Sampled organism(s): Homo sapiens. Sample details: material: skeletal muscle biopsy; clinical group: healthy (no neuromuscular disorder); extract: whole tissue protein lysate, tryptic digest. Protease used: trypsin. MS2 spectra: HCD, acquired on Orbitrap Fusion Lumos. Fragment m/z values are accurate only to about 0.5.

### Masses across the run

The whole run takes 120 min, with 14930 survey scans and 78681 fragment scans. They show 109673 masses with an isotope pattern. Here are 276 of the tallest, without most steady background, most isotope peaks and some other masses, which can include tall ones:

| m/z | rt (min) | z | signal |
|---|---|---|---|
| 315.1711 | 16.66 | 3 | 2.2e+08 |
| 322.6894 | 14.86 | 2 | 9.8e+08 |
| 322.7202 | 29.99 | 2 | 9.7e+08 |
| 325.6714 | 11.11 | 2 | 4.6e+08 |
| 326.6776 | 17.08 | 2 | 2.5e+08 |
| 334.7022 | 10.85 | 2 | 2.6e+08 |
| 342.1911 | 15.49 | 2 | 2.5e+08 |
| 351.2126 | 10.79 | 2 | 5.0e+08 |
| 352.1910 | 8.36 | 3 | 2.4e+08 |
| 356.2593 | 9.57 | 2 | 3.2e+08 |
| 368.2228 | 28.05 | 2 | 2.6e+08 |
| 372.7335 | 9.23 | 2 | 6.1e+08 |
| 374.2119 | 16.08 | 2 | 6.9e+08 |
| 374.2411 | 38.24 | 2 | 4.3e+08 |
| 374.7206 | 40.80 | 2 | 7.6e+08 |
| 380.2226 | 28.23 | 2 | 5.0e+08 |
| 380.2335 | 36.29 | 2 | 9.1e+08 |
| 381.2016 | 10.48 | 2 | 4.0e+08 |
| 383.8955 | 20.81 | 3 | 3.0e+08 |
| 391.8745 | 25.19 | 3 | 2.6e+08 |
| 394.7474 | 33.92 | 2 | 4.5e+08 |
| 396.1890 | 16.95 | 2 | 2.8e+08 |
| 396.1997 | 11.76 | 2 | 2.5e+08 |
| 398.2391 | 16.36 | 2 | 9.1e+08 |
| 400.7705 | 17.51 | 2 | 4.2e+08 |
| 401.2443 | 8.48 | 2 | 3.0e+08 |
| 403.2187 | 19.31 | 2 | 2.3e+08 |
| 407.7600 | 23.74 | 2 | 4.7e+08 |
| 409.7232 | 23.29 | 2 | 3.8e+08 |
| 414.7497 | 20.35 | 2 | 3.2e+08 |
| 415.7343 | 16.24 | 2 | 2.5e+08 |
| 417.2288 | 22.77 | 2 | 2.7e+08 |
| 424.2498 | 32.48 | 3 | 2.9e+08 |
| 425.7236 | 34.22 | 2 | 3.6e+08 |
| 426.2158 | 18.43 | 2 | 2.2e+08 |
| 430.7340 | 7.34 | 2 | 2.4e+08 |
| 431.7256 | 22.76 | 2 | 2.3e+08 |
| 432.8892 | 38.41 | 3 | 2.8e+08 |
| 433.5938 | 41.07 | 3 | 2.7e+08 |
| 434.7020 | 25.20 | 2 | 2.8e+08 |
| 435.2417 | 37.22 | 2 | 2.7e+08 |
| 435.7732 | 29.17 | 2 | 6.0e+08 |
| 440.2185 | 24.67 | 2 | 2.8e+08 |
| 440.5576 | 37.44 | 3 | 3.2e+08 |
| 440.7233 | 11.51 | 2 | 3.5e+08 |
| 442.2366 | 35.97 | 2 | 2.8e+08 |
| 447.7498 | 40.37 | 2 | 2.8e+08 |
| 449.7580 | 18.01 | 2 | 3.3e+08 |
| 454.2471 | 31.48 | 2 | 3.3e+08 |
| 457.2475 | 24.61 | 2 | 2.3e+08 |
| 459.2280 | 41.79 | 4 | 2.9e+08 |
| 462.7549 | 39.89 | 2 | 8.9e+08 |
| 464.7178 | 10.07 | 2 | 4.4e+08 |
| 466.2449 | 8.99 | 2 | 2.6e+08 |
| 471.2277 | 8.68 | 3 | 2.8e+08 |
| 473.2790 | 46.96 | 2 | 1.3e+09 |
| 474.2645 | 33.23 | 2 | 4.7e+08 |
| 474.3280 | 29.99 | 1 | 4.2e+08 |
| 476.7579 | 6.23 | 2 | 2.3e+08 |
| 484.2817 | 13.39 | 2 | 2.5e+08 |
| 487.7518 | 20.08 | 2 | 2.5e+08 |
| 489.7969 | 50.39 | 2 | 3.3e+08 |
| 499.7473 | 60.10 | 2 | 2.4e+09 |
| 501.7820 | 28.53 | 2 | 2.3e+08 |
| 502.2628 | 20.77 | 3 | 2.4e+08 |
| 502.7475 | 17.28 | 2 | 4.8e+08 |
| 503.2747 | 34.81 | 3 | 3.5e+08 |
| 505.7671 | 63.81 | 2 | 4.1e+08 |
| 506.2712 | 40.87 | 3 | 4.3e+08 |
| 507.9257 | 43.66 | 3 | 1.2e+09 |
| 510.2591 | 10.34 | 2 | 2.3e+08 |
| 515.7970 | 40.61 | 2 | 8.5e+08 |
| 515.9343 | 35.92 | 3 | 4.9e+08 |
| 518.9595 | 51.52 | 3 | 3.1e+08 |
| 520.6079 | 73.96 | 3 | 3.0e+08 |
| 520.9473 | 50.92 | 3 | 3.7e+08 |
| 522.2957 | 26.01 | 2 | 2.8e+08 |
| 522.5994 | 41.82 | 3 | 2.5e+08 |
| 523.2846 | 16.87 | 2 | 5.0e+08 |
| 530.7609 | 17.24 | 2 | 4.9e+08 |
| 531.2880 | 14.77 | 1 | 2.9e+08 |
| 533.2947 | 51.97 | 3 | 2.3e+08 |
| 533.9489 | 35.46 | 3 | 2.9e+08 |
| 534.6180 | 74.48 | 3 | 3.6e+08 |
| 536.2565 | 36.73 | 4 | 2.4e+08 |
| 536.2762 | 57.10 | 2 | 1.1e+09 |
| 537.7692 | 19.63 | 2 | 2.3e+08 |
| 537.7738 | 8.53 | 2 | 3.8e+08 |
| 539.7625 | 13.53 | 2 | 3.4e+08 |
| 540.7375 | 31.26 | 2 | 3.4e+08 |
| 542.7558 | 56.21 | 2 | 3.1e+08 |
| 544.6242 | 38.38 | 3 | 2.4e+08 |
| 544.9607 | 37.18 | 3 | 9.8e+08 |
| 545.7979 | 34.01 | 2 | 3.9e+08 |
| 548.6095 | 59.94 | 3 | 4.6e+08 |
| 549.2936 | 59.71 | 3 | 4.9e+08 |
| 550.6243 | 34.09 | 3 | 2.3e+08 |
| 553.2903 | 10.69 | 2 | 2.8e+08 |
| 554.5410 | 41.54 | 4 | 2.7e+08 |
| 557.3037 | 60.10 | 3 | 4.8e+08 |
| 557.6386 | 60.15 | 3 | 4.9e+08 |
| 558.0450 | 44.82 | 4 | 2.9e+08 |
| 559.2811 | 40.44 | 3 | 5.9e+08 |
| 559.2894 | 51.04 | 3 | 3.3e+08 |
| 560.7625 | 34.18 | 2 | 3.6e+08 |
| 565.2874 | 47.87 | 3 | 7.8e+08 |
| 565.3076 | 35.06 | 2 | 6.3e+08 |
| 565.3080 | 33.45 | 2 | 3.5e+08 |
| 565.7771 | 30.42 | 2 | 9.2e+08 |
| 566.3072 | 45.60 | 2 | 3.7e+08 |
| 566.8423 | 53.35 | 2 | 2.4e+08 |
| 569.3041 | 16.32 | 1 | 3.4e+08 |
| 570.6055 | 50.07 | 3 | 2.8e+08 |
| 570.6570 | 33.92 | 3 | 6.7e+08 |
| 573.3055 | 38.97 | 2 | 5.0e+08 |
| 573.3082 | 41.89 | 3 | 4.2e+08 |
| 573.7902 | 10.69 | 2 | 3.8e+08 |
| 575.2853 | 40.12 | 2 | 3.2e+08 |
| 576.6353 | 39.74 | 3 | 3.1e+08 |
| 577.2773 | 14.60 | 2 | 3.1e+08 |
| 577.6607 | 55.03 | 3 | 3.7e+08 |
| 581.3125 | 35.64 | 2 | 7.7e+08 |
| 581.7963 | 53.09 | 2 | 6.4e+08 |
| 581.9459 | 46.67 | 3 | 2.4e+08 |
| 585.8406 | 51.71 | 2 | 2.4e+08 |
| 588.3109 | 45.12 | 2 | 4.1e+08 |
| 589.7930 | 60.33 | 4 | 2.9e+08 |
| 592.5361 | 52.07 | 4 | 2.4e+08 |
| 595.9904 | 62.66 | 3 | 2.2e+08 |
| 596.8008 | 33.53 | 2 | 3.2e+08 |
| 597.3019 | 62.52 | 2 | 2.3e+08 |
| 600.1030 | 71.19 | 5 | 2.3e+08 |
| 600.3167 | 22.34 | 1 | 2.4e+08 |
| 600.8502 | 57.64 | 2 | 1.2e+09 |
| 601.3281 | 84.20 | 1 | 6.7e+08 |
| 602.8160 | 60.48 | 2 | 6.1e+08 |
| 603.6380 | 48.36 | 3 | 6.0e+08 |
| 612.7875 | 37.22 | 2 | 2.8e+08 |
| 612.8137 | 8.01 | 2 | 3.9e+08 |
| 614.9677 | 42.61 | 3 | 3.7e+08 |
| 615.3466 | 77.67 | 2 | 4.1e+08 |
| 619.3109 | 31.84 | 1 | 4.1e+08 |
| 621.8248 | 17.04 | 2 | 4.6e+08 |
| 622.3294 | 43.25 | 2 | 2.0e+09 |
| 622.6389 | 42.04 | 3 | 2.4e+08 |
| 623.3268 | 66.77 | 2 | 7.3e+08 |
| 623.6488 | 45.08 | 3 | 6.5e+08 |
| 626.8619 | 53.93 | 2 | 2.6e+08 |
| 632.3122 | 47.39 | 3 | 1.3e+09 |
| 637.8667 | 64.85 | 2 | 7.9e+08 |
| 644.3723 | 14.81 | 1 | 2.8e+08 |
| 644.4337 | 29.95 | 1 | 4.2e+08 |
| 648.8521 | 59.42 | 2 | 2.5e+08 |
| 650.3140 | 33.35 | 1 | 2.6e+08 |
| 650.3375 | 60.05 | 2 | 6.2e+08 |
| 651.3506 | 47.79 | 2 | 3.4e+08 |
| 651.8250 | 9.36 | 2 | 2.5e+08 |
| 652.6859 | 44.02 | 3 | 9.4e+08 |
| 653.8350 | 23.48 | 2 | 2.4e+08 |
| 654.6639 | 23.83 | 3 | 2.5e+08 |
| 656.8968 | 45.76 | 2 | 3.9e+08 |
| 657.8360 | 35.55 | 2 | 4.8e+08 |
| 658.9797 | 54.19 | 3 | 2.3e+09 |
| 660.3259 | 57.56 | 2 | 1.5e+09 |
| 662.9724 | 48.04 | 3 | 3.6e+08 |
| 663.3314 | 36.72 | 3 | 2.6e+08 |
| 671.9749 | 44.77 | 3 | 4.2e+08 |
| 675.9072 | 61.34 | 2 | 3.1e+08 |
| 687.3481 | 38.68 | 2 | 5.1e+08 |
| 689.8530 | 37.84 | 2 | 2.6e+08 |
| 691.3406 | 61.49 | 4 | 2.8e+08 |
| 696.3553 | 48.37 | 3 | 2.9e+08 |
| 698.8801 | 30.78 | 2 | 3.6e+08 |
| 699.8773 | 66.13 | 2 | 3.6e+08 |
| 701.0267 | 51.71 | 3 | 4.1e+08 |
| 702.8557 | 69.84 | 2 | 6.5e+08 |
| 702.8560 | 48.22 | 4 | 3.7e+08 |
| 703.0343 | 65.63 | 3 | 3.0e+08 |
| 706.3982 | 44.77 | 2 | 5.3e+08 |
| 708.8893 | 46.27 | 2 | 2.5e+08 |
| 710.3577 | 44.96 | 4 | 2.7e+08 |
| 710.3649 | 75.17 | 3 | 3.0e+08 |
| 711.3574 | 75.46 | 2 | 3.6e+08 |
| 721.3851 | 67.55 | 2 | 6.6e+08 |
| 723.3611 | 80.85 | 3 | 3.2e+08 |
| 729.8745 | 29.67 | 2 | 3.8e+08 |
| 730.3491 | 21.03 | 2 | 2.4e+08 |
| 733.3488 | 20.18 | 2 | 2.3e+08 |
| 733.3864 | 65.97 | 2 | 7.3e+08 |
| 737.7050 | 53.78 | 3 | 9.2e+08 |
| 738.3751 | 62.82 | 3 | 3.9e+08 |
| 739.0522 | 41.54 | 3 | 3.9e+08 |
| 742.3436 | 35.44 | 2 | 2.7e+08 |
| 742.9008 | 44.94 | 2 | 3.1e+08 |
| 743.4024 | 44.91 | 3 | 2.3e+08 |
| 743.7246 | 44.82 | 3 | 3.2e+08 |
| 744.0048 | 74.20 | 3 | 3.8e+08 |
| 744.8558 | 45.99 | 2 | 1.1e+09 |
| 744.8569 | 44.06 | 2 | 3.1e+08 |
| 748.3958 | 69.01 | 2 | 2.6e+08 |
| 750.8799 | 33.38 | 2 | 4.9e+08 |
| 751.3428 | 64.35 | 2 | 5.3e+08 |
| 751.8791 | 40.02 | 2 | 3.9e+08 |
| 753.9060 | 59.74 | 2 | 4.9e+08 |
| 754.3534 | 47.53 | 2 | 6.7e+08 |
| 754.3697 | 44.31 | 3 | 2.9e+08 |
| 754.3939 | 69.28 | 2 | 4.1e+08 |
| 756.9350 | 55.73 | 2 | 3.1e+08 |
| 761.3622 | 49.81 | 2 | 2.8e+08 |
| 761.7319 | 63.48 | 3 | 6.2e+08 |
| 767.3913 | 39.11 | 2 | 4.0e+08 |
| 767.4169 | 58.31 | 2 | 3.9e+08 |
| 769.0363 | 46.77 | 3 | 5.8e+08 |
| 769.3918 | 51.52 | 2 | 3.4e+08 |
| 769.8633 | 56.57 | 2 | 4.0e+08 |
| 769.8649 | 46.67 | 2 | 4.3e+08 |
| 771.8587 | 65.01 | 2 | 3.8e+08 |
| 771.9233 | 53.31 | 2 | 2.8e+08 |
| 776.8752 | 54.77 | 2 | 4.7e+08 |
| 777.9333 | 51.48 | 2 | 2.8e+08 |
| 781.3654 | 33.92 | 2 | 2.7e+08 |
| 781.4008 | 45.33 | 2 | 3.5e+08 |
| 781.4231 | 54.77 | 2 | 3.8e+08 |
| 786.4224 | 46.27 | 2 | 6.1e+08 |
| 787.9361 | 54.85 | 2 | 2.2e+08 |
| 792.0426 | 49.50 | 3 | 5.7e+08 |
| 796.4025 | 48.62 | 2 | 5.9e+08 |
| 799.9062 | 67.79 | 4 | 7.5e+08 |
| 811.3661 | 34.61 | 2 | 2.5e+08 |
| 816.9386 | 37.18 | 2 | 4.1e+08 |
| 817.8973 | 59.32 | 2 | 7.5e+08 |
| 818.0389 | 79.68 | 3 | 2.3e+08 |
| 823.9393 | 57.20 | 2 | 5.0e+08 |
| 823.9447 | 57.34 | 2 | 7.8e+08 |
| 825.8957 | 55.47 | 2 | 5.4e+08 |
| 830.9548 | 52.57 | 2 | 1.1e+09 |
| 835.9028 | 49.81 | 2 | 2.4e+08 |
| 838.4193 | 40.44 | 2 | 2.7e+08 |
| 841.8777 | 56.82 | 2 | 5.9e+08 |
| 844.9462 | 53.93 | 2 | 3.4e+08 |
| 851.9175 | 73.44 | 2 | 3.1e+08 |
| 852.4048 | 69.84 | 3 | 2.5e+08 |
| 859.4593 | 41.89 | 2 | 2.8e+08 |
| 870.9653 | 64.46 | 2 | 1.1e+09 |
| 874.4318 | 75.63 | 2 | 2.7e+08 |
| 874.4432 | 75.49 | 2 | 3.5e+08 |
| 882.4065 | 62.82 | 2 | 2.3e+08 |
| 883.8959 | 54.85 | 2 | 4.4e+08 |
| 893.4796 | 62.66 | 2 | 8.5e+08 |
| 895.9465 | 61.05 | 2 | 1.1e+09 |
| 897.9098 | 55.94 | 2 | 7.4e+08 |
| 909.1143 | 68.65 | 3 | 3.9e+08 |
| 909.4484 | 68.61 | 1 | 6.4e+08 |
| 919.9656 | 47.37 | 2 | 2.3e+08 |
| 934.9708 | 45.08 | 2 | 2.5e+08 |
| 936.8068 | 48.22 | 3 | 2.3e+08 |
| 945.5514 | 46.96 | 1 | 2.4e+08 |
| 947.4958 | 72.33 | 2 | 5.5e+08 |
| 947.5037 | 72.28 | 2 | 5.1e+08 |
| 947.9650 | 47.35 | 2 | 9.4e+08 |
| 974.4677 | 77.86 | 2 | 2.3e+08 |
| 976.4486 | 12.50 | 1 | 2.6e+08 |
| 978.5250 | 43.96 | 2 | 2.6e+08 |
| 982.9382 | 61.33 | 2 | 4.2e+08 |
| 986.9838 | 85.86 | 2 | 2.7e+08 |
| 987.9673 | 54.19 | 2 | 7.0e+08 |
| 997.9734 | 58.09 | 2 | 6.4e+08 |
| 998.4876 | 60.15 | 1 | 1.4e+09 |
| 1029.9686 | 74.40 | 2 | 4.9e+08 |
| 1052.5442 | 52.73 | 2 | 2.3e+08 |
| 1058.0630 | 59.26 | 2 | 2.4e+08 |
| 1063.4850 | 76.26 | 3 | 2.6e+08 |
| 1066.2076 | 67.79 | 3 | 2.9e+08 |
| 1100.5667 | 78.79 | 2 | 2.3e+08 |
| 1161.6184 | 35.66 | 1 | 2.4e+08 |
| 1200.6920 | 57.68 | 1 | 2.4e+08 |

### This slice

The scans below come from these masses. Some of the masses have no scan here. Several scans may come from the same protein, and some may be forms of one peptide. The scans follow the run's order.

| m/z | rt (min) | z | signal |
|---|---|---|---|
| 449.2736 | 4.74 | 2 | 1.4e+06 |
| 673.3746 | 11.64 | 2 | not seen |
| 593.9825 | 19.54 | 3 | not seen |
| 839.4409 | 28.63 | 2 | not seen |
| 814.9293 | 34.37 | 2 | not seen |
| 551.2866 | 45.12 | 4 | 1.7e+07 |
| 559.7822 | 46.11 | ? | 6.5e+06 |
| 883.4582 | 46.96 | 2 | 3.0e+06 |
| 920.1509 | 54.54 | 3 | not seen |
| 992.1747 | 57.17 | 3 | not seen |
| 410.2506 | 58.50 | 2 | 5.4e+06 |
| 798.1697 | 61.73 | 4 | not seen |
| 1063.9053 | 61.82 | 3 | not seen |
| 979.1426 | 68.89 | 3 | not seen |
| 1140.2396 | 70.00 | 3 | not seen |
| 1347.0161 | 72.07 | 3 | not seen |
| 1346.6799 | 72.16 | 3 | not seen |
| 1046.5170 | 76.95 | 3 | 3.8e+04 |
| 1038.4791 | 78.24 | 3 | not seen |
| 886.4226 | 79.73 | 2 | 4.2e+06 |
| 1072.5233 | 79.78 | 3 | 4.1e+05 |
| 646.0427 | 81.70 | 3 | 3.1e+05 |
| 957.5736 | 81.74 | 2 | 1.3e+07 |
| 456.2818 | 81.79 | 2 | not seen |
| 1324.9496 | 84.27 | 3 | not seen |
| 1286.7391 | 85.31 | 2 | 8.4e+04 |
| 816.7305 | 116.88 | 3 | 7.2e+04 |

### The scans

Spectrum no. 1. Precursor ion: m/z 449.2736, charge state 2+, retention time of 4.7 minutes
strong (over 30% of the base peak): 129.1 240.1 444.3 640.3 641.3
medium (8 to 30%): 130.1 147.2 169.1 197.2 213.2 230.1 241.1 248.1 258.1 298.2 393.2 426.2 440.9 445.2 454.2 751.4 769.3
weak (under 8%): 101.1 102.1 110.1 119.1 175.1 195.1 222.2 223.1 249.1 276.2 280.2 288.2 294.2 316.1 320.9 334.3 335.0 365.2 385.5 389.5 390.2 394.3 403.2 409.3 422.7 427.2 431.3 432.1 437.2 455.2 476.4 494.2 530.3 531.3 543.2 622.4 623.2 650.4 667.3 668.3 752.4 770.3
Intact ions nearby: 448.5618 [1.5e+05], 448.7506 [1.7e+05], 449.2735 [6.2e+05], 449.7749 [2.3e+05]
Proposed sequence: KEPVPVTK, 0.99
Peaks accounted for:
  101.1 a1
  129.1 y1-H2O
  147.2 y1
  230.1 a2 or y2-H2O
  240.1 b2-H2O
  248.1 y2
  258.1 b2
  426.2 y4-H2O or a4
  437.2 b4-NH3
  444.3 y4
  445.2 y4 isotope
  454.2 b4
  455.2 b4 isotope
  543.2 y5
  640.3 y6
  641.3 y6 isotope
  650.4 b6
  751.4 b7
  769.3 y7
  770.3 y7 isotope

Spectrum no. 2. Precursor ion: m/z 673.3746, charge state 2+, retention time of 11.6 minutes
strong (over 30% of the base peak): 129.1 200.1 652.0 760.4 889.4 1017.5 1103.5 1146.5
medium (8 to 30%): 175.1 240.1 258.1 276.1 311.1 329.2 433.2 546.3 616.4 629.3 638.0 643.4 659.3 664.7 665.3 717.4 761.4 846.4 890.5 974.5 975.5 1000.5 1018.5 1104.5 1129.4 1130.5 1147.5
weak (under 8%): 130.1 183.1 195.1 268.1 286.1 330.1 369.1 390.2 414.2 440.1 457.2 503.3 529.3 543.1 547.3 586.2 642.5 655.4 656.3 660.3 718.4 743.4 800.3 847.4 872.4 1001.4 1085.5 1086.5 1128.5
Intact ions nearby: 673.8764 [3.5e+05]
Proposed sequence: AKEQETILR[+0.9840]TR, 0.90
Peaks accounted for:
  175.1 y1
  183.1 b2-NH3
  200.1 b2
  258.1 y2-H2O
  276.1 y2
  311.1 b3-H2O
  329.2 b3
  433.2 y3
  440.1 b4-NH3
  457.2 b4
  529.3 y4-NH3
  546.3 y4
  547.3 y4 isotope
  586.2 b5
  638.0 y10++
  659.3 y5
  660.3 y5 isotope
  665.3 prec-NH3++
  743.4 y6-NH3
  760.4 y6
  761.4 y6 isotope
  800.3 b7
  872.4 y7-NH3
  889.4 y7
  890.5 y7 isotope
  1000.5 y8-NH3
  1001.4 y8-NH3 isotope
  1017.5 y8
  1018.5 y8 isotope
  1128.5 y9-H2O
  1129.4 y9-NH3
  1130.5 y9-NH3 isotope
  1146.5 y9
  1147.5 y9 isotope

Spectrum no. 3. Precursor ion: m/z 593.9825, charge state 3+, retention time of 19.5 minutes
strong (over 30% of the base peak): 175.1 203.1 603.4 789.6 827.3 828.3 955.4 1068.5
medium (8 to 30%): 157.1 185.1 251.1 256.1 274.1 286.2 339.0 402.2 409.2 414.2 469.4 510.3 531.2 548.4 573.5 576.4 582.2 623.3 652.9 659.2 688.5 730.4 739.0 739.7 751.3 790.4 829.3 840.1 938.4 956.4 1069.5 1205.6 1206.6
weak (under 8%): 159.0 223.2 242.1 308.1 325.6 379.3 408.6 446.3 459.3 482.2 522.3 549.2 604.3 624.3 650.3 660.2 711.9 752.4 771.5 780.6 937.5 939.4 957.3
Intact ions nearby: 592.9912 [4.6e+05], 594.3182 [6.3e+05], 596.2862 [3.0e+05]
Proposed sequence: TTTTAVHIQPAQEQVR, 0.99
Peaks accounted for:
  157.1 y1-H2O
  175.1 y1
  185.1 b2-H2O
  203.1 b2
  256.1 y2-H2O
  274.1 y2
  286.2 b3-H2O
  402.2 y3
  414.2 y7++
  469.4 y8-H2O++
  531.2 y4
  603.4 y10++
  652.9 y11++
  659.2 y5
  660.2 y5 isotope
  688.5 y12++
  730.4 y6 or y13-NH3++
  739.0 y13++
  789.6 y14++
  827.3 y7
  828.3 y7 isotope
  840.1 y15++
  937.5 y8-H2O
  938.4 y8-NH3
  939.4 y8-NH3 isotope
  955.4 y8
  956.4 y8 isotope
  1068.5 y9
  1069.5 y9 isotope
  1205.6 y10
  1206.6 y10 isotope

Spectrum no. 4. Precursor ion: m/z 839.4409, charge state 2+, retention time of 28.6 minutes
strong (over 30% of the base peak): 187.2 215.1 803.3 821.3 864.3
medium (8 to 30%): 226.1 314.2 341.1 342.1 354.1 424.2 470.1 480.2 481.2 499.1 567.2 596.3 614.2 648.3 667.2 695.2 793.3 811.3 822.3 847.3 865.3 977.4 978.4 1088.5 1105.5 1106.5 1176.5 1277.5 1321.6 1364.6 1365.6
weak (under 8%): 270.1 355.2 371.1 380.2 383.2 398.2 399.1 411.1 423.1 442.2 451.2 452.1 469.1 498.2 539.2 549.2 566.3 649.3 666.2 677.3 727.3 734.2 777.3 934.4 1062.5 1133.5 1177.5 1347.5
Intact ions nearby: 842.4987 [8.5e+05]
Proposed sequence: TIVSTAQISESR[+0.9840]QTR, 0.98
Peaks accounted for:
  187.2 a2
  215.1 b2
  314.2 b3
  383.2 b4-H2O
  480.2 y8-H2O++
  648.3 y5
  777.3 y6
  847.3 y7-NH3
  864.3 y7
  865.3 y7 isotope
  977.4 y8
  978.4 y8 isotope
  1088.5 y9-NH3
  1105.5 y9
  1106.5 y9 isotope
  1176.5 y10
  1177.5 y10 isotope
  1277.5 y11
  1347.5 y12-NH3
  1364.6 y12
  1365.6 y12 isotope

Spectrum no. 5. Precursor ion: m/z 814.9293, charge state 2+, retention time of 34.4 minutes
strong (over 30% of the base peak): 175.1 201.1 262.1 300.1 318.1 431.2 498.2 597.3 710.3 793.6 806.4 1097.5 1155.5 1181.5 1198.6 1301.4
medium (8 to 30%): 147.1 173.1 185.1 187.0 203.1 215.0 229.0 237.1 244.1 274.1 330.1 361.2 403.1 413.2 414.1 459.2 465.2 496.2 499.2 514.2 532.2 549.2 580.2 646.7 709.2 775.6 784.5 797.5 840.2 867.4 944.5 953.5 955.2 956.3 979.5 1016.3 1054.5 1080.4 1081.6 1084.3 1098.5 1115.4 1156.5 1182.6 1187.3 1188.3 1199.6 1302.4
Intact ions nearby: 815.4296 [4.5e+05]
Proposed sequence: TTDLTTER[+0.9840]LVHVDK, 0.90
Peaks accounted for:
  147.1 y1
  175.1 a2
  185.1 b2-H2O
  203.1 b2
  244.1 y2-H2O
  262.1 y2
  300.1 b3-H2O
  318.1 b3
  361.2 y3
  403.1 a4
  413.2 b4-H2O
  431.2 b4
  498.2 y4
  499.2 y4 isotope
  514.2 b5-H2O
  532.2 b5
  549.2 y9++
  597.3 y5
  710.3 y6
  867.4 y7
  979.5 y8-NH3
  1097.5 y9
  1098.5 y9 isotope
  1181.5 y10-NH3
  1182.6 y10-NH3 isotope
  1198.6 y10
  1199.6 y10 isotope

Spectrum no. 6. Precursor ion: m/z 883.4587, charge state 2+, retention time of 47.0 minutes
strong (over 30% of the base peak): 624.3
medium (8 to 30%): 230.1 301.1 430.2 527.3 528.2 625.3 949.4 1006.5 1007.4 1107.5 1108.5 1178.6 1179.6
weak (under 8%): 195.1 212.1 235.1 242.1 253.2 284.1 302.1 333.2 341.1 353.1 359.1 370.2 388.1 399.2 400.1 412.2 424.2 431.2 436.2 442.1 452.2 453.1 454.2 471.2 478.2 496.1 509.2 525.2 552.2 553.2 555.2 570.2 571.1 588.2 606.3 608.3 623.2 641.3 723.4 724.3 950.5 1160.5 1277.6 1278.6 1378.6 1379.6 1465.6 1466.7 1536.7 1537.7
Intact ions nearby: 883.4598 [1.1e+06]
Proposed sequence: TQASTVATGPEVPPPWK, 0.99
Peaks accounted for:
  212.1 b2-H2O
  230.1 b2
  284.1 b3-NH3
  301.1 b3
  333.2 y2
  370.2 b4-H2O
  388.1 b4
  412.2 y3-H2O
  430.2 y3
  431.2 y3 isotope
  471.2 b5-H2O
  509.2 y4-H2O
  527.3 y4
  528.2 y4 isotope
  570.2 b6-H2O
  588.2 b6
  606.3 y5-H2O
  624.3 y5
  625.3 y5 isotope
  641.3 b7-H2O
  723.4 y6
  724.3 y6 isotope
  949.4 y8
  950.5 y8 isotope
  1006.5 y9
  1007.4 y9 isotope
  1107.5 y10
  1108.5 y10 isotope
  1160.5 y11-H2O
  1178.6 y11
  1179.6 y11 isotope
  1277.6 y12
  1278.6 y12 isotope
  1465.6 y14
  1466.7 y14 isotope
  1536.7 y15
  1537.7 y15 isotope

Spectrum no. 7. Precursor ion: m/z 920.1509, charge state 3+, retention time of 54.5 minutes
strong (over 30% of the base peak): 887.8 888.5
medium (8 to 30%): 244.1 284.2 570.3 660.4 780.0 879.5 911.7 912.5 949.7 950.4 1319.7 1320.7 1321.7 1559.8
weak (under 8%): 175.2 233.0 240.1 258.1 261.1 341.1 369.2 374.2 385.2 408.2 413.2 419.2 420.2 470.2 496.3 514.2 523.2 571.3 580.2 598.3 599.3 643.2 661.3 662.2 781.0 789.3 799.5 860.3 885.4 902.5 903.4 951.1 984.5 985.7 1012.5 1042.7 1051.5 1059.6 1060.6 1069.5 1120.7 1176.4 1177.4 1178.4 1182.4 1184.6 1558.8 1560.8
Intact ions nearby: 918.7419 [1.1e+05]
Proposed sequence: TSLTEEQAGPGEPAAPYFITKPVVQK, 0.90
Peaks accounted for:
  258.1 y2-NH3
  284.2 b3-H2O
  374.2 y3
  385.2 b4-H2O
  514.2 b5-H2O
  570.3 y5
  571.3 y5 isotope
  643.2 b6-H2O
  660.4 y11++
  661.3 b6
  780.0 y14++
  789.3 b7
  799.5 y7
  860.3 b8
  912.5 y8
  949.7 y18++
  985.7 y19++
  1059.6 y9
  1060.6 y9 isotope
  1182.4 b12-H2O
  1319.7 y11
  1320.7 y11 isotope
  1558.8 y14

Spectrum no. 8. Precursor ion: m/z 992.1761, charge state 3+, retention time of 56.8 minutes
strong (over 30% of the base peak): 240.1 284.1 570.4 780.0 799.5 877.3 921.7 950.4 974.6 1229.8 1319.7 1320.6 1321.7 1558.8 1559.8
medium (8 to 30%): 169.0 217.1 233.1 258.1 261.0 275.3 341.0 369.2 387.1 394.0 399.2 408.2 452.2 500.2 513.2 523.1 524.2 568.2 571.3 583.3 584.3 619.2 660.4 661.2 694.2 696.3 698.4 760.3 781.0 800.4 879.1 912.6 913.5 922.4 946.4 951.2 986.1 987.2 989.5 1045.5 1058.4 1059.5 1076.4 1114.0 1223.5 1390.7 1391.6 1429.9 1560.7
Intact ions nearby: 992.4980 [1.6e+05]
Compared with scan 7, this peptide measures about 216.08 Da heavier. Recurring here: that scan's y5, y7, y8, y11, y11++, y14 and y14++. Moved by the same mass: that scan's b6 to 877.3 (b8 here), b8 to 1076.4 (b10 here).
Proposed sequence: TDTSLTEEQAGPGEPAAPYFITKPVVQK, 0.99
Peaks accounted for:
  217.1 b2
  258.1 y2-NH3
  275.3 y2
  387.1 b4-H2O
  500.2 b5-H2O
  570.4 y5
  571.3 y5 isotope
  619.2 b6
  660.4 y11++
  698.4 y6
  780.0 y14++
  799.5 y7
  800.4 y7 isotope
  877.3 b8
  912.6 y8
  913.5 y8 isotope
  921.7 y17++
  950.4 y18++
  1058.4 b10-H2O
  1059.5 y9 or b10-NH3
  1076.4 b10
  1114.0 y21++
  1319.7 y11
  1320.6 y11 isotope
  1390.7 y12
  1391.6 y12 isotope
  1558.8 y14
  1559.8 y14 isotope

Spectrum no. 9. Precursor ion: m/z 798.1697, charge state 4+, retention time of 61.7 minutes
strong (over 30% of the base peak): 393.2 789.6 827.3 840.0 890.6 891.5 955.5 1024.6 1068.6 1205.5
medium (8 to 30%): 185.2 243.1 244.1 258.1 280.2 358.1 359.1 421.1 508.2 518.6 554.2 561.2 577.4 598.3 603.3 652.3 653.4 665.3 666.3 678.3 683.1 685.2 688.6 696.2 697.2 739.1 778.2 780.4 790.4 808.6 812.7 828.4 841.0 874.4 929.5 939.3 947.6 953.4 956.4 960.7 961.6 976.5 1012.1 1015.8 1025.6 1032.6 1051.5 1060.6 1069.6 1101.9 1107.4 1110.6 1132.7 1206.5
Relative to scan 3, this peptide measures about 1409.72 Da heavier. The peaks in common include scan 3's y7, y8, y10, y10++, y14++ and y15++.
Proposed sequence: EPVISAVEQTAQR[+0.9840]TTTTAVHIQPAQEQVR, 0.65 / EPVISAVEQTAQRTTTTAVHIQPAQEQVR selected as M+1, 0.15 / another sequence or form, 0.20
Peaks accounted for, assuming the first:
  421.1 b4-H2O
  508.2 b5-H2O
  603.3 y10++
  678.3 b7-H2O
  696.2 b7
  789.6 y14++
  827.3 y7
  828.4 y7 isotope
  840.0 y15++
  890.6 y16++
  953.4 b9
  955.5 y8
  956.4 y8 isotope
  1051.5 y9-NH3
  1068.6 y9 or y19++
  1107.4 b11-H2O
  1205.5 y10
  1206.5 y10 isotope

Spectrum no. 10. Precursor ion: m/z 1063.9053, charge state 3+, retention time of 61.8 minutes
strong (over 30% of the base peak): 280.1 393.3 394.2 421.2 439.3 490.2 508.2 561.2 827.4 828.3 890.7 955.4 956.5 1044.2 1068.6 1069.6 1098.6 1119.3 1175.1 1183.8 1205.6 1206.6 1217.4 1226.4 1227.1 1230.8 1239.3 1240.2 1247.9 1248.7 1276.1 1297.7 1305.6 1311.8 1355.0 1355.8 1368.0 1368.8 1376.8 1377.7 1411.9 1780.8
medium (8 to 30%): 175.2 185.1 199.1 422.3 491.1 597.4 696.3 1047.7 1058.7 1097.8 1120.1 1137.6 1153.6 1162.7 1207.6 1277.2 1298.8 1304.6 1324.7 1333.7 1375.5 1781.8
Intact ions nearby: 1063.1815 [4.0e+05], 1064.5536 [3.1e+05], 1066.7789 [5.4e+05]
Proposed sequence: EPVISAVEQTAQRTTTTAVHIQ[+0.9840]PAQEQVR, 0.40 / EPVISAVEQTAQRTTTTAVHIQPAQEQ[+0.9840]VR, 0.30 / EPVISAVEQTAQRTTTTAVHIQPAQ[+0.9840]EQVR, 0.15 / another sequence or form, 0.15
Peaks accounted for, assuming the first:
  175.2 y1
  199.1 a2
  439.3 b4
  597.4 b6
  696.3 b7
  827.4 y7
  956.5 y8
  1068.6 y19++
  1069.6 y9
  1119.3 y20++
  1206.6 y10
  1207.6 y10 isotope
  1230.8 b23++
  1247.9 y22++
  1305.6 y11
  1376.8 y12
  1377.7 y12 isotope

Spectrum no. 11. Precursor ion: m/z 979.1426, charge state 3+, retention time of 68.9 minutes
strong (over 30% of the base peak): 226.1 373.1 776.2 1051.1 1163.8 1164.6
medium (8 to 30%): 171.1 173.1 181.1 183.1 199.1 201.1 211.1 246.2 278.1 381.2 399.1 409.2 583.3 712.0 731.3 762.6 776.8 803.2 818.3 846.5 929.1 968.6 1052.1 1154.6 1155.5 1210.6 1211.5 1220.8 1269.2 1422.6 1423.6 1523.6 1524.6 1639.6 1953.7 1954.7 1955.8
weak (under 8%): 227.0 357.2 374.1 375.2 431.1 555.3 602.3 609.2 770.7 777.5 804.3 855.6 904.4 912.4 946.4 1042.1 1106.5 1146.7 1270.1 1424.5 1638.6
Proposed sequence: AEPTPLPQ[+0.9840]FPFADTPDTYKSEAGVEVK, 0.90
Peaks accounted for:
  173.1 a2
  183.1 b2-H2O
  201.1 b2
  246.2 y2
  357.2 y3-H2O
  375.2 y3
  381.2 b4-H2O
  399.1 b4
  555.3 y10++
  602.3 y6
  609.2 b6
  712.0 y13++
  731.3 y7
  762.6 y14++
  776.2 y21+++
  818.3 y8
  846.5 y23+++ or y16-H2O++
  855.6 y16++
  912.4 y25+++
  929.1 y17++
  946.4 y9
  968.6 y18-H2O++
  1042.1 y19-H2O++
  1051.1 y19++
  1106.5 y20-H2O++
  1163.8 y21++
  1210.6 y11
  1211.5 y11 isotope
  1220.8 y22++
  1269.2 y23++
  1422.6 y13
  1423.6 y13 isotope
  1523.6 y14
  1638.6 y15
  1639.6 y15 isotope
  1953.7 y18
  1954.7 y18 isotope

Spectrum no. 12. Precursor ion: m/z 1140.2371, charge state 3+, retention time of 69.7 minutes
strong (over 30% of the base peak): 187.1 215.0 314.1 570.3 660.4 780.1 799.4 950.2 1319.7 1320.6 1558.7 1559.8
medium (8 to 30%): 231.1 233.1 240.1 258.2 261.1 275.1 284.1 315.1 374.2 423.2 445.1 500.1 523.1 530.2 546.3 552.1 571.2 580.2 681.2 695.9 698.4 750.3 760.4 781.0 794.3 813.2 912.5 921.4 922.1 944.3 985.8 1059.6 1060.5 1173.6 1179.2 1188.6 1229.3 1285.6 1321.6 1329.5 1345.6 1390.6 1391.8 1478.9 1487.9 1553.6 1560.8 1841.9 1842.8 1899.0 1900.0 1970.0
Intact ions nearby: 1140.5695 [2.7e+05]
Against scan 8, the neutral mass is about 444.18 Da heavier. The peaks in common include scan 8's y7, y8, y11, y11++, y12, y14, y17++ and y18++.
Proposed sequence: DVVMTDTSLTEEQAGPGEPAAPYFITKPVVQK, 0.99
Peaks accounted for:
  187.1 a2
  215.0 b2
  275.1 y2
  314.1 b3
  374.2 y3
  445.1 b4
  530.2 y9++
  546.3 b5
  570.3 y5
  571.2 y5 isotope
  660.4 y11++
  695.9 y12++
  698.4 y6
  780.1 y14++ or y22-H2O+++
  799.4 y7
  912.5 y8
  921.4 y17++
  944.3 b9-H2O
  950.2 y18++
  985.8 y19++
  1059.6 y9
  1060.5 y9 isotope
  1229.3 y23++
  1285.6 y24++
  1319.7 y11
  1320.6 y11 isotope
  1329.5 y25++
  1390.6 y12
  1391.8 y12 isotope
  1487.9 y28++
  1553.6 y29++
  1558.7 y14
  1559.8 y14 isotope
  1841.9 y17
  1842.8 y17 isotope
  1899.0 y18
  1970.0 y19

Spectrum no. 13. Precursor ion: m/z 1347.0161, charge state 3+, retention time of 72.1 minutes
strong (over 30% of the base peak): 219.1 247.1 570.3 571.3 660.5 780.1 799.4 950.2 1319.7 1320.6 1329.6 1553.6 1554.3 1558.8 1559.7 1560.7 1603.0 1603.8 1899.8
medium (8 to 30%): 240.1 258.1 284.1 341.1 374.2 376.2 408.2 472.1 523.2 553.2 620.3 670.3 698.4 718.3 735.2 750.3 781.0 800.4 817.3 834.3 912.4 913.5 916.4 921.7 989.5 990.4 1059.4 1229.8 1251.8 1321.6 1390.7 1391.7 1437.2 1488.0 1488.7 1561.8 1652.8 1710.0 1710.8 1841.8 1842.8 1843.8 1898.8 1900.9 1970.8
Proposed sequence: FVESRDVVMTDTSLTEEQAGPGEPAAPYFITKPVVQK selected as M+2, 0.98
Peaks accounted for:
  219.1 a2
  247.1 b2
  258.1 y2-NH3
  374.2 y3
  376.2 b3
  553.2 y5-NH3
  570.3 y5
  571.3 y5 isotope
  660.5 y11++
  698.4 y6
  780.1 y14++
  799.4 y7
  800.4 y7 isotope
  912.4 y8
  913.5 y8 isotope
  921.7 y17++
  950.2 y18++
  1319.7 y11
  1320.6 y11 isotope
  1329.6 y25++
  1390.7 y12
  1391.7 y12 isotope
  1437.2 y27++
  1488.0 y28++
  1553.6 y29++
  1558.8 y14
  1559.7 y14 isotope
  1603.0 y30++
  1652.8 y31++
  1710.0 y32++
  1841.8 y17
  1842.8 y17 isotope

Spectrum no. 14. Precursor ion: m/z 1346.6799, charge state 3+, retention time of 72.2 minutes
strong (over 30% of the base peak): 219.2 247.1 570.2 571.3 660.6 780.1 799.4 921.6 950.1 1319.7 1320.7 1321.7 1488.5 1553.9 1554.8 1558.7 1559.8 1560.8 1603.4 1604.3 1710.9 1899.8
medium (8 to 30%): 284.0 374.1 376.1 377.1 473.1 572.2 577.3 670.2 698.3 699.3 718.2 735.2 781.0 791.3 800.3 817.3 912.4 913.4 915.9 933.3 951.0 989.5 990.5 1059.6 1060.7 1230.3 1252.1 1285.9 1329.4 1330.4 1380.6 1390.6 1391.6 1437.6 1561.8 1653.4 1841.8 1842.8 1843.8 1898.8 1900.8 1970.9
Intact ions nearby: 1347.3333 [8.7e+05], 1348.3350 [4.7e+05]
Against scan 12, the neutral mass is about 619.33 Da heavier. Shared peaks include that scan's y12, y14, y17, y17++, y18, y18++, y24++ and y25++. Moved by the same mass: that scan's b3 to 933.3 (b8 here).
Proposed sequence: FVESR[+0.9840]DVVMTDTSLTEEQAGPGEPAAPYFITKPVVQK, 0.99
Peaks accounted for:
  219.2 a2
  247.1 b2
  374.1 y3
  376.1 b3
  473.1 y4
  570.2 y5
  660.6 y11++
  698.3 y6
  718.2 b6-NH3
  735.2 b6
  791.3 b14++
  799.4 y7
  800.3 y7 isotope
  817.3 b7-NH3
  912.4 y8
  913.4 y8 isotope
  921.6 y17++
  933.3 b8
  950.1 y18++
  1059.6 y9
  1285.9 y24++
  1319.7 y11
  1320.7 y11 isotope
  1329.4 y25++
  1390.6 y12
  1391.6 y12 isotope
  1437.6 y27++
  1558.7 y14
  1559.8 y14 isotope
  1841.8 y17
  1842.8 y17 isotope
  1898.8 y18

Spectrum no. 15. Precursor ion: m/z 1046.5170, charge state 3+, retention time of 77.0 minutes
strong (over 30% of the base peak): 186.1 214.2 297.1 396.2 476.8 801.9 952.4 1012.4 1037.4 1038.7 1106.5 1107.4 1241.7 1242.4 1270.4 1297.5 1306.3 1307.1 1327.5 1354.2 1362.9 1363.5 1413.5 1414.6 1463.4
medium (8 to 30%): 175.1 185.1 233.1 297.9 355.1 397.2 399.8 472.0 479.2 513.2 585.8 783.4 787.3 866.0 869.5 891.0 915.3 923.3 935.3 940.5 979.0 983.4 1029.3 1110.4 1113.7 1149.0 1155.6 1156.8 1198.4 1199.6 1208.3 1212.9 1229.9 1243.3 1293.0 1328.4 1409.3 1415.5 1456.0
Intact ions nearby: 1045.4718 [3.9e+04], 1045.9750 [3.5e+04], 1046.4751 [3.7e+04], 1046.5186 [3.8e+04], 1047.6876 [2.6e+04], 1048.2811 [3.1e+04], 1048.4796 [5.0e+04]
Proposed sequence: NVTVIEGESVTLECHISGYPSPTVTWYR, 0.90
Peaks accounted for:
  175.1 y1
  186.1 a2
  214.2 b2
  297.1 b3-H2O
  396.2 b4-H2O
  935.3 b18++
  1106.5 y9
  1107.4 y9 isotope
  1156.8 b22++
  1212.9 y21++
  1241.7 y22++
  1242.4 b12
  1243.3 b12 isotope
  1306.3 y23++
  1362.9 y24++
  1413.5 y12
  1414.6 y12 isotope

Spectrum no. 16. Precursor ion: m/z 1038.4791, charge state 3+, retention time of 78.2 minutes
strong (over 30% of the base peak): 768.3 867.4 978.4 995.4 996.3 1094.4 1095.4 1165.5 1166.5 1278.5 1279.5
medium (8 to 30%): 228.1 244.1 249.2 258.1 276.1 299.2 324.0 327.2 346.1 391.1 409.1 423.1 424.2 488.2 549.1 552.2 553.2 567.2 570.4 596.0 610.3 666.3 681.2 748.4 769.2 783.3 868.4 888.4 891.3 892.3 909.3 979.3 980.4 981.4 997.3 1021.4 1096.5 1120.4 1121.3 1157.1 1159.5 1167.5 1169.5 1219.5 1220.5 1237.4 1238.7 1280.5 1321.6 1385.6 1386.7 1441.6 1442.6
Proposed sequence: FTC[+57.0215]SAVNEAGTVSTSC[+57.0215]YLAVQVSEEFEK, 0.99
Peaks accounted for:
  258.1 y2-H2O
  276.1 y2
  391.1 b3-H2O
  409.1 b3
  423.1 y3
  549.1 b5-H2O
  552.2 y4
  553.2 y4 isotope
  567.2 b5
  666.3 b6
  681.2 y5
  768.3 y6
  769.2 y6 isotope
  867.4 y7
  868.4 y7 isotope
  891.3 b8-H2O
  909.3 b8
  978.4 y8-NH3
  979.3 y8-NH3 isotope
  980.4 b9
  981.4 b9 isotope
  995.4 y8
  996.3 y8 isotope
  1094.4 y9
  1095.4 y9 isotope
  1120.4 b11-H2O
  1121.3 b11-H2O isotope
  1165.5 y10
  1166.5 y10 isotope
  1219.5 b12-H2O
  1237.4 b12
  1278.5 y11
  1279.5 y11 isotope
  1441.6 y12
  1442.6 y12 isotope

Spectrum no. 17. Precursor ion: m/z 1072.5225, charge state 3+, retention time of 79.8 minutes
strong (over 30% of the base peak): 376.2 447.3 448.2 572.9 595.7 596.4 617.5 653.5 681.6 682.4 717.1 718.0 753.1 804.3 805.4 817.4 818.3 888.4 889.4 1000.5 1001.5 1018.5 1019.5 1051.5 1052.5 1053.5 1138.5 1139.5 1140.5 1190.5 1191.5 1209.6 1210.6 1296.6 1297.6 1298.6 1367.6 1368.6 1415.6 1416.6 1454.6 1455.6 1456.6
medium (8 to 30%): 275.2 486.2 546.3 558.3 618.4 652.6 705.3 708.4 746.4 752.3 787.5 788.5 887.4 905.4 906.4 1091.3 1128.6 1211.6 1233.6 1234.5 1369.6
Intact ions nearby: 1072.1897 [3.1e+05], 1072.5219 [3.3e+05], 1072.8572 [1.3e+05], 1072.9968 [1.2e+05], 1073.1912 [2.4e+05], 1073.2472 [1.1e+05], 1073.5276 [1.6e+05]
Proposed sequence: YGVQEQVTISGAAGAAASVSASASYAAEAVATGAK selected as M+1, 0.45 / another sequence or form, 0.55
Peaks accounted for:
  275.2 y3
  376.2 y4
  447.3 y5
  546.3 y6
  617.5 y7 or b12++
  705.3 b6
  746.4 y8
  752.3 b16++
  804.3 b7
  817.4 y9
  887.4 b8-H2O
  888.4 y10
  889.4 y10 isotope
  905.4 b8
  1000.5 b9-H2O
  1018.5 b9
  1019.5 b9 isotope
  1051.5 y11
  1138.5 y12
  1209.6 y13
  1233.6 b12
  1296.6 y14
  1367.6 y15
  1454.6 y16

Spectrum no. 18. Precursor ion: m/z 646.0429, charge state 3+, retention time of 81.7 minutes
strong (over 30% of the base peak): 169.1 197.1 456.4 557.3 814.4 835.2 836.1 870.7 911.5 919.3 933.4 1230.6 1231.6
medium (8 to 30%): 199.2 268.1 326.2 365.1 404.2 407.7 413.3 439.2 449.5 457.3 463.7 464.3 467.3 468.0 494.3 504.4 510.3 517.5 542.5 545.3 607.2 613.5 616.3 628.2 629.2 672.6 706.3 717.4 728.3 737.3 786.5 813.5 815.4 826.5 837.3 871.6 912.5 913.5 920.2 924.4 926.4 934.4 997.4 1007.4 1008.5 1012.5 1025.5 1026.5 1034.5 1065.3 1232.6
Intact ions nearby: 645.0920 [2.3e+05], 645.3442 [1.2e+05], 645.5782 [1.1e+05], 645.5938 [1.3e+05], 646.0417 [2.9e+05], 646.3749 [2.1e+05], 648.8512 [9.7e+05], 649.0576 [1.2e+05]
Proposed sequence: unknown

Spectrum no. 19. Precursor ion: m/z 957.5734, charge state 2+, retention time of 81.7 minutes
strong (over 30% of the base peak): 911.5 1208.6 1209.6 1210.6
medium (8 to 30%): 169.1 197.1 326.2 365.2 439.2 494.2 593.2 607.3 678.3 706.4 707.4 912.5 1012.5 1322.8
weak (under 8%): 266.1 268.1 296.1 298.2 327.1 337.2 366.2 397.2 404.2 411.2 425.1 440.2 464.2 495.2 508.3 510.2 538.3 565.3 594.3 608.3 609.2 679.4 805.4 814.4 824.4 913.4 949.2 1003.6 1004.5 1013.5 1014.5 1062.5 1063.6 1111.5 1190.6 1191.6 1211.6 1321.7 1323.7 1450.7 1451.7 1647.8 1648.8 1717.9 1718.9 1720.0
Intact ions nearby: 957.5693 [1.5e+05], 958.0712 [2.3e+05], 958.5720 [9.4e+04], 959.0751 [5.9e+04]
Proposed sequence: VPAPVEIPVTPPTLVSGLK, 0.99
Peaks accounted for:
  169.1 a2
  197.1 b2
  268.1 b3
  337.2 a4
  365.2 b4
  366.2 b4 isotope
  404.2 y4
  464.2 b5
  565.3 a6
  593.2 b6
  594.3 b6 isotope
  678.3 a7
  706.4 b7
  707.4 b7 isotope
  814.4 y8
  911.5 y9
  912.5 y9 isotope
  1003.6 b10
  1004.5 b10 isotope
  1012.5 y10
  1111.5 y11
  1190.6 y12-H2O
  1191.6 y12-NH3
  1208.6 y12
  1321.7 y13
  1450.7 y14
  1717.9 y17

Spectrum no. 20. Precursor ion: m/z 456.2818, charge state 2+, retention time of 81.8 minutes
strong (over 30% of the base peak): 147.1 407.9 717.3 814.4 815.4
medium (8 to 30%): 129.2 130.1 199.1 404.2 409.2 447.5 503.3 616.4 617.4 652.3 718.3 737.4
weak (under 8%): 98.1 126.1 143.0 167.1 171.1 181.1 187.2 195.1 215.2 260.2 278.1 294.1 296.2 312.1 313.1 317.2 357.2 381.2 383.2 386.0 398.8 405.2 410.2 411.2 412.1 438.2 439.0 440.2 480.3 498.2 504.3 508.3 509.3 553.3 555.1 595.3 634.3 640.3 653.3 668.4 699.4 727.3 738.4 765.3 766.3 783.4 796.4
Proposed sequence: PPTLVSGLK, 0.99
Peaks accounted for:
  129.2 y1-H2O
  147.1 y1
  167.1 a2
  195.1 b2
  260.2 y2
  278.1 b3-H2O
  296.2 b3
  317.2 y3
  381.2 a4
  404.2 y4
  405.2 y4 isotope
  407.9 y8++
  409.2 b4
  410.2 b4 isotope
  447.5 prec-H2O++
  480.3 a5
  503.3 y5
  504.3 y5 isotope
  508.3 b5
  509.3 b5 isotope
  595.3 b6
  616.4 y6
  617.4 y6 isotope
  634.3 b7-H2O
  652.3 b7
  653.3 b7 isotope
  699.4 y7-H2O
  717.3 y7
  718.3 y7 isotope
  737.4 a8
  765.3 b8
  766.3 b8 isotope
  796.4 y8-H2O
  814.4 y8
  815.4 y8 isotope

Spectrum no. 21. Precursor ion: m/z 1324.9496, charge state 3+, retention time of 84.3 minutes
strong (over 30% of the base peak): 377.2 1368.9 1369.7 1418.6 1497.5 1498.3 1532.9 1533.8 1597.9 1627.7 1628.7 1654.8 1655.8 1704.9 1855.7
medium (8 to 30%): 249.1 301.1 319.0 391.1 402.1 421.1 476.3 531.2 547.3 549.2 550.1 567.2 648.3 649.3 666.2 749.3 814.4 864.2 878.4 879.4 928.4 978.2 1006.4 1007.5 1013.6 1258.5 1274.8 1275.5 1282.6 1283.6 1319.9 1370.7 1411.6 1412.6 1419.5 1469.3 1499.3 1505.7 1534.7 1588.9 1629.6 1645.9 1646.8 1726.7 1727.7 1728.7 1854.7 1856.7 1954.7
Against scan 16, the neutral mass is about 859.41 Da heavier. Recurring here: that scan's b5 and b6. Shifted by that mass: that scan's y3 to 1282.6 (y11 here), y4 to 1411.6 (y12 here), y6 to 1627.7 (y14 here), y7 to 1726.7 (y15 here), y8 to 1854.7 (y16 here).
Proposed sequence: FTC[+57.0215]SAVNEAGTVSTSC[+57.0215]YLAVQVSEEFEKETTAVTEK, 0.99
Peaks accounted for:
  249.1 b2
  377.2 y3
  391.1 b3-H2O
  476.3 y4
  547.3 y5
  549.2 b5-H2O
  567.2 b5
  648.3 y6
  666.2 b6
  749.3 y7
  814.4 y14++
  864.2 y15++
  878.4 y8
  1006.4 y9
  1274.8 y22++
  1282.6 y11
  1283.6 y11 isotope
  1368.9 y24++
  1411.6 y12
  1412.6 y12 isotope
  1418.6 y25++
  1497.5 y27++
  1532.9 y28++
  1627.7 y14
  1628.7 y14 isotope
  1704.9 b31-H2O++
  1726.7 y15
  1727.7 y15 isotope
  1854.7 y16

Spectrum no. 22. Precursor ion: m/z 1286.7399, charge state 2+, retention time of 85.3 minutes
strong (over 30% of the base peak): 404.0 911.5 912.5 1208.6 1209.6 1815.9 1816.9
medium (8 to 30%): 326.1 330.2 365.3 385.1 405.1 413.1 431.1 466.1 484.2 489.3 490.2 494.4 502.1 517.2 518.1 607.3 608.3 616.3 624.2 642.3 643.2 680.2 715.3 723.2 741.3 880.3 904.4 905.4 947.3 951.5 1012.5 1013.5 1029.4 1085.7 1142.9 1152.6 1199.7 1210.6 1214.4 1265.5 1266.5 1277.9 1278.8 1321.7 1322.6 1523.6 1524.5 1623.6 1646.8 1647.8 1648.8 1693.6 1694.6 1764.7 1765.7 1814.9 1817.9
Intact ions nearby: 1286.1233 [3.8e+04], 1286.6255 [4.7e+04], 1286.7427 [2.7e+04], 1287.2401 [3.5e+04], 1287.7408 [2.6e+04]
Proposed sequence: VTETARVPAPVEIPVTPPTLVSGLK selected as M+1, 0.75 / another sequence or form, 0.25
Peaks accounted for:
  330.2 b3
  404.0 y4
  405.1 y4 isotope
  413.1 b4-H2O
  431.1 b4
  484.2 b5-H2O
  502.1 b5
  616.3 y6
  911.5 y9
  1012.5 y10
  1208.6 y12
  1321.7 y13
  1646.8 y16
  1814.9 y18

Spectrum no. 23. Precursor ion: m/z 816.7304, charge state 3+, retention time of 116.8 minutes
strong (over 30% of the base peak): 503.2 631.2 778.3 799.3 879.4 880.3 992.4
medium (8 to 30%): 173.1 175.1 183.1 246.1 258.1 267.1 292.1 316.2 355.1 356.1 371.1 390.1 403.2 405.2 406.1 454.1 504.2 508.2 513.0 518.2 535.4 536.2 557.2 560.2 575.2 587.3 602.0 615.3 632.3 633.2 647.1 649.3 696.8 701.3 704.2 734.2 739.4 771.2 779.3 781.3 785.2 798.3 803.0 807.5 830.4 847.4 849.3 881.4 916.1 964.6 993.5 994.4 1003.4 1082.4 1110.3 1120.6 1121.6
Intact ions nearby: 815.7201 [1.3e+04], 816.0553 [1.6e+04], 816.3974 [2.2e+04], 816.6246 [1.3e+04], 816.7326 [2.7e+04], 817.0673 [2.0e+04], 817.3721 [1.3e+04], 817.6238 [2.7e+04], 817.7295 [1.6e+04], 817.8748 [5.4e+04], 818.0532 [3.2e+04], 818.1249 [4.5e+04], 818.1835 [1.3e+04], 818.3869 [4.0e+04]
Proposed sequence: EDYQIESSIDFQITFQSGIAR selected as M+1, 0.98
Peaks accounted for:
  175.1 y1
  246.1 y2
  503.2 y5
  508.2 a4
  631.2 y6
  632.3 y6 isotope
  649.3 b5
  778.3 y7
  779.3 y7 isotope
  879.4 y8
  880.3 y8 isotope
  992.4 y9
  993.5 y9 isotope
  1120.6 y10
  1121.6 y10 isotope

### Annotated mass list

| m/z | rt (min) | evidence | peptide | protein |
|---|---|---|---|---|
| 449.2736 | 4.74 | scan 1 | KEPVPVTK | a variant or close relative of TTN |
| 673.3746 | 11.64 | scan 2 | AKEQETILR[+0.9840]TR | TTN |
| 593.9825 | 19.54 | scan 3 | TTTTAVHIQPAQEQVR | TTN |
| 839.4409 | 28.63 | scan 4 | TIVSTAQISESR[+0.9840]QTR | TTN |
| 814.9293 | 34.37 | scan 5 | TTDLTTER[+0.9840]LVHVDK | TTN |
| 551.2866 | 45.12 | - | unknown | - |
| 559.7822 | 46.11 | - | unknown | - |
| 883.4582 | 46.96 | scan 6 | TQASTVATGPEVPPPWK | TTN |
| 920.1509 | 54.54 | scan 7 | TSLTEEQAGPGEPAAPYFITKPVVQK | TTN |
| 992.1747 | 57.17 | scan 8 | TDTSLTEEQAGPGEPAAPYFITKPVVQK | TTN |
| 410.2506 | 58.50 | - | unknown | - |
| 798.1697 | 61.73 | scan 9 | EPVISAVEQTAQR[+0.9840]TTTTAVHIQPAQEQVR (uncertain) | TTN, if the peptide is right |
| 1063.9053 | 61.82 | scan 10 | EPVISAVEQTAQRTTTTAVHIQ[+0.9840]PAQEQVR (uncertain) | TTN |
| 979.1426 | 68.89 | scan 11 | AEPTPLPQ[+0.9840]FPFADTPDTYKSEAGVEVK | TTN |
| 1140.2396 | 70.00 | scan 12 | DVVMTDTSLTEEQAGPGEPAAPYFITKPVVQK | TTN |
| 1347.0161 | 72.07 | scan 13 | FVESRDVVMTDTSLTEEQAGPGEPAAPYFITKPVVQK selected as M+2 | TTN |
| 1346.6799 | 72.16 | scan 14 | FVESR[+0.9840]DVVMTDTSLTEEQAGPGEPAAPYFITKPVVQK | TTN |
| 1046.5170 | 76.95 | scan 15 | NVTVIEGESVTLECHISGYPSPTVTWYR | TTN |
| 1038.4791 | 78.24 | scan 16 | FTC[+57.0215]SAVNEAGTVSTSC[+57.0215]YLAVQVSEEFEK | TTN |
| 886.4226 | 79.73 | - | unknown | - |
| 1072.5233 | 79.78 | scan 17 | YGVQEQVTISGAAGAAASVSASASYAAEAVATGAK selected as M+1 (only a guess) | TTN, if the peptide is right |
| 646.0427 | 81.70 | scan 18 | unknown | - |
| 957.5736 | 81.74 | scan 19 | VPAPVEIPVTPPTLVSGLK | TTN |
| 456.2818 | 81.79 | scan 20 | PPTLVSGLK | TTN |
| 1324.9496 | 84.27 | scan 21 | FTC[+57.0215]SAVNEAGTVSTSC[+57.0215]YLAVQVSEEFEKETTAVTEK | TTN |
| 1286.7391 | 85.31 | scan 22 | VTETARVPAPVEIPVTPPTLVSGLK selected as M+1 (uncertain) | TTN, if the peptide is right |
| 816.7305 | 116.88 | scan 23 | EDYQIESSIDFQITFQSGIAR selected as M+1 | TTN |

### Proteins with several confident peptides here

- Scans 1, 2, 3, 4, 5, 6, 7, 8, 10, 11, 12, 13, 14, 15, 16, 19, 20, 21 and 23: 18 peptides of Titin (TTN, Q8WZ42) or of its close relatives. Scans 9, 17 and 22 may belong here too.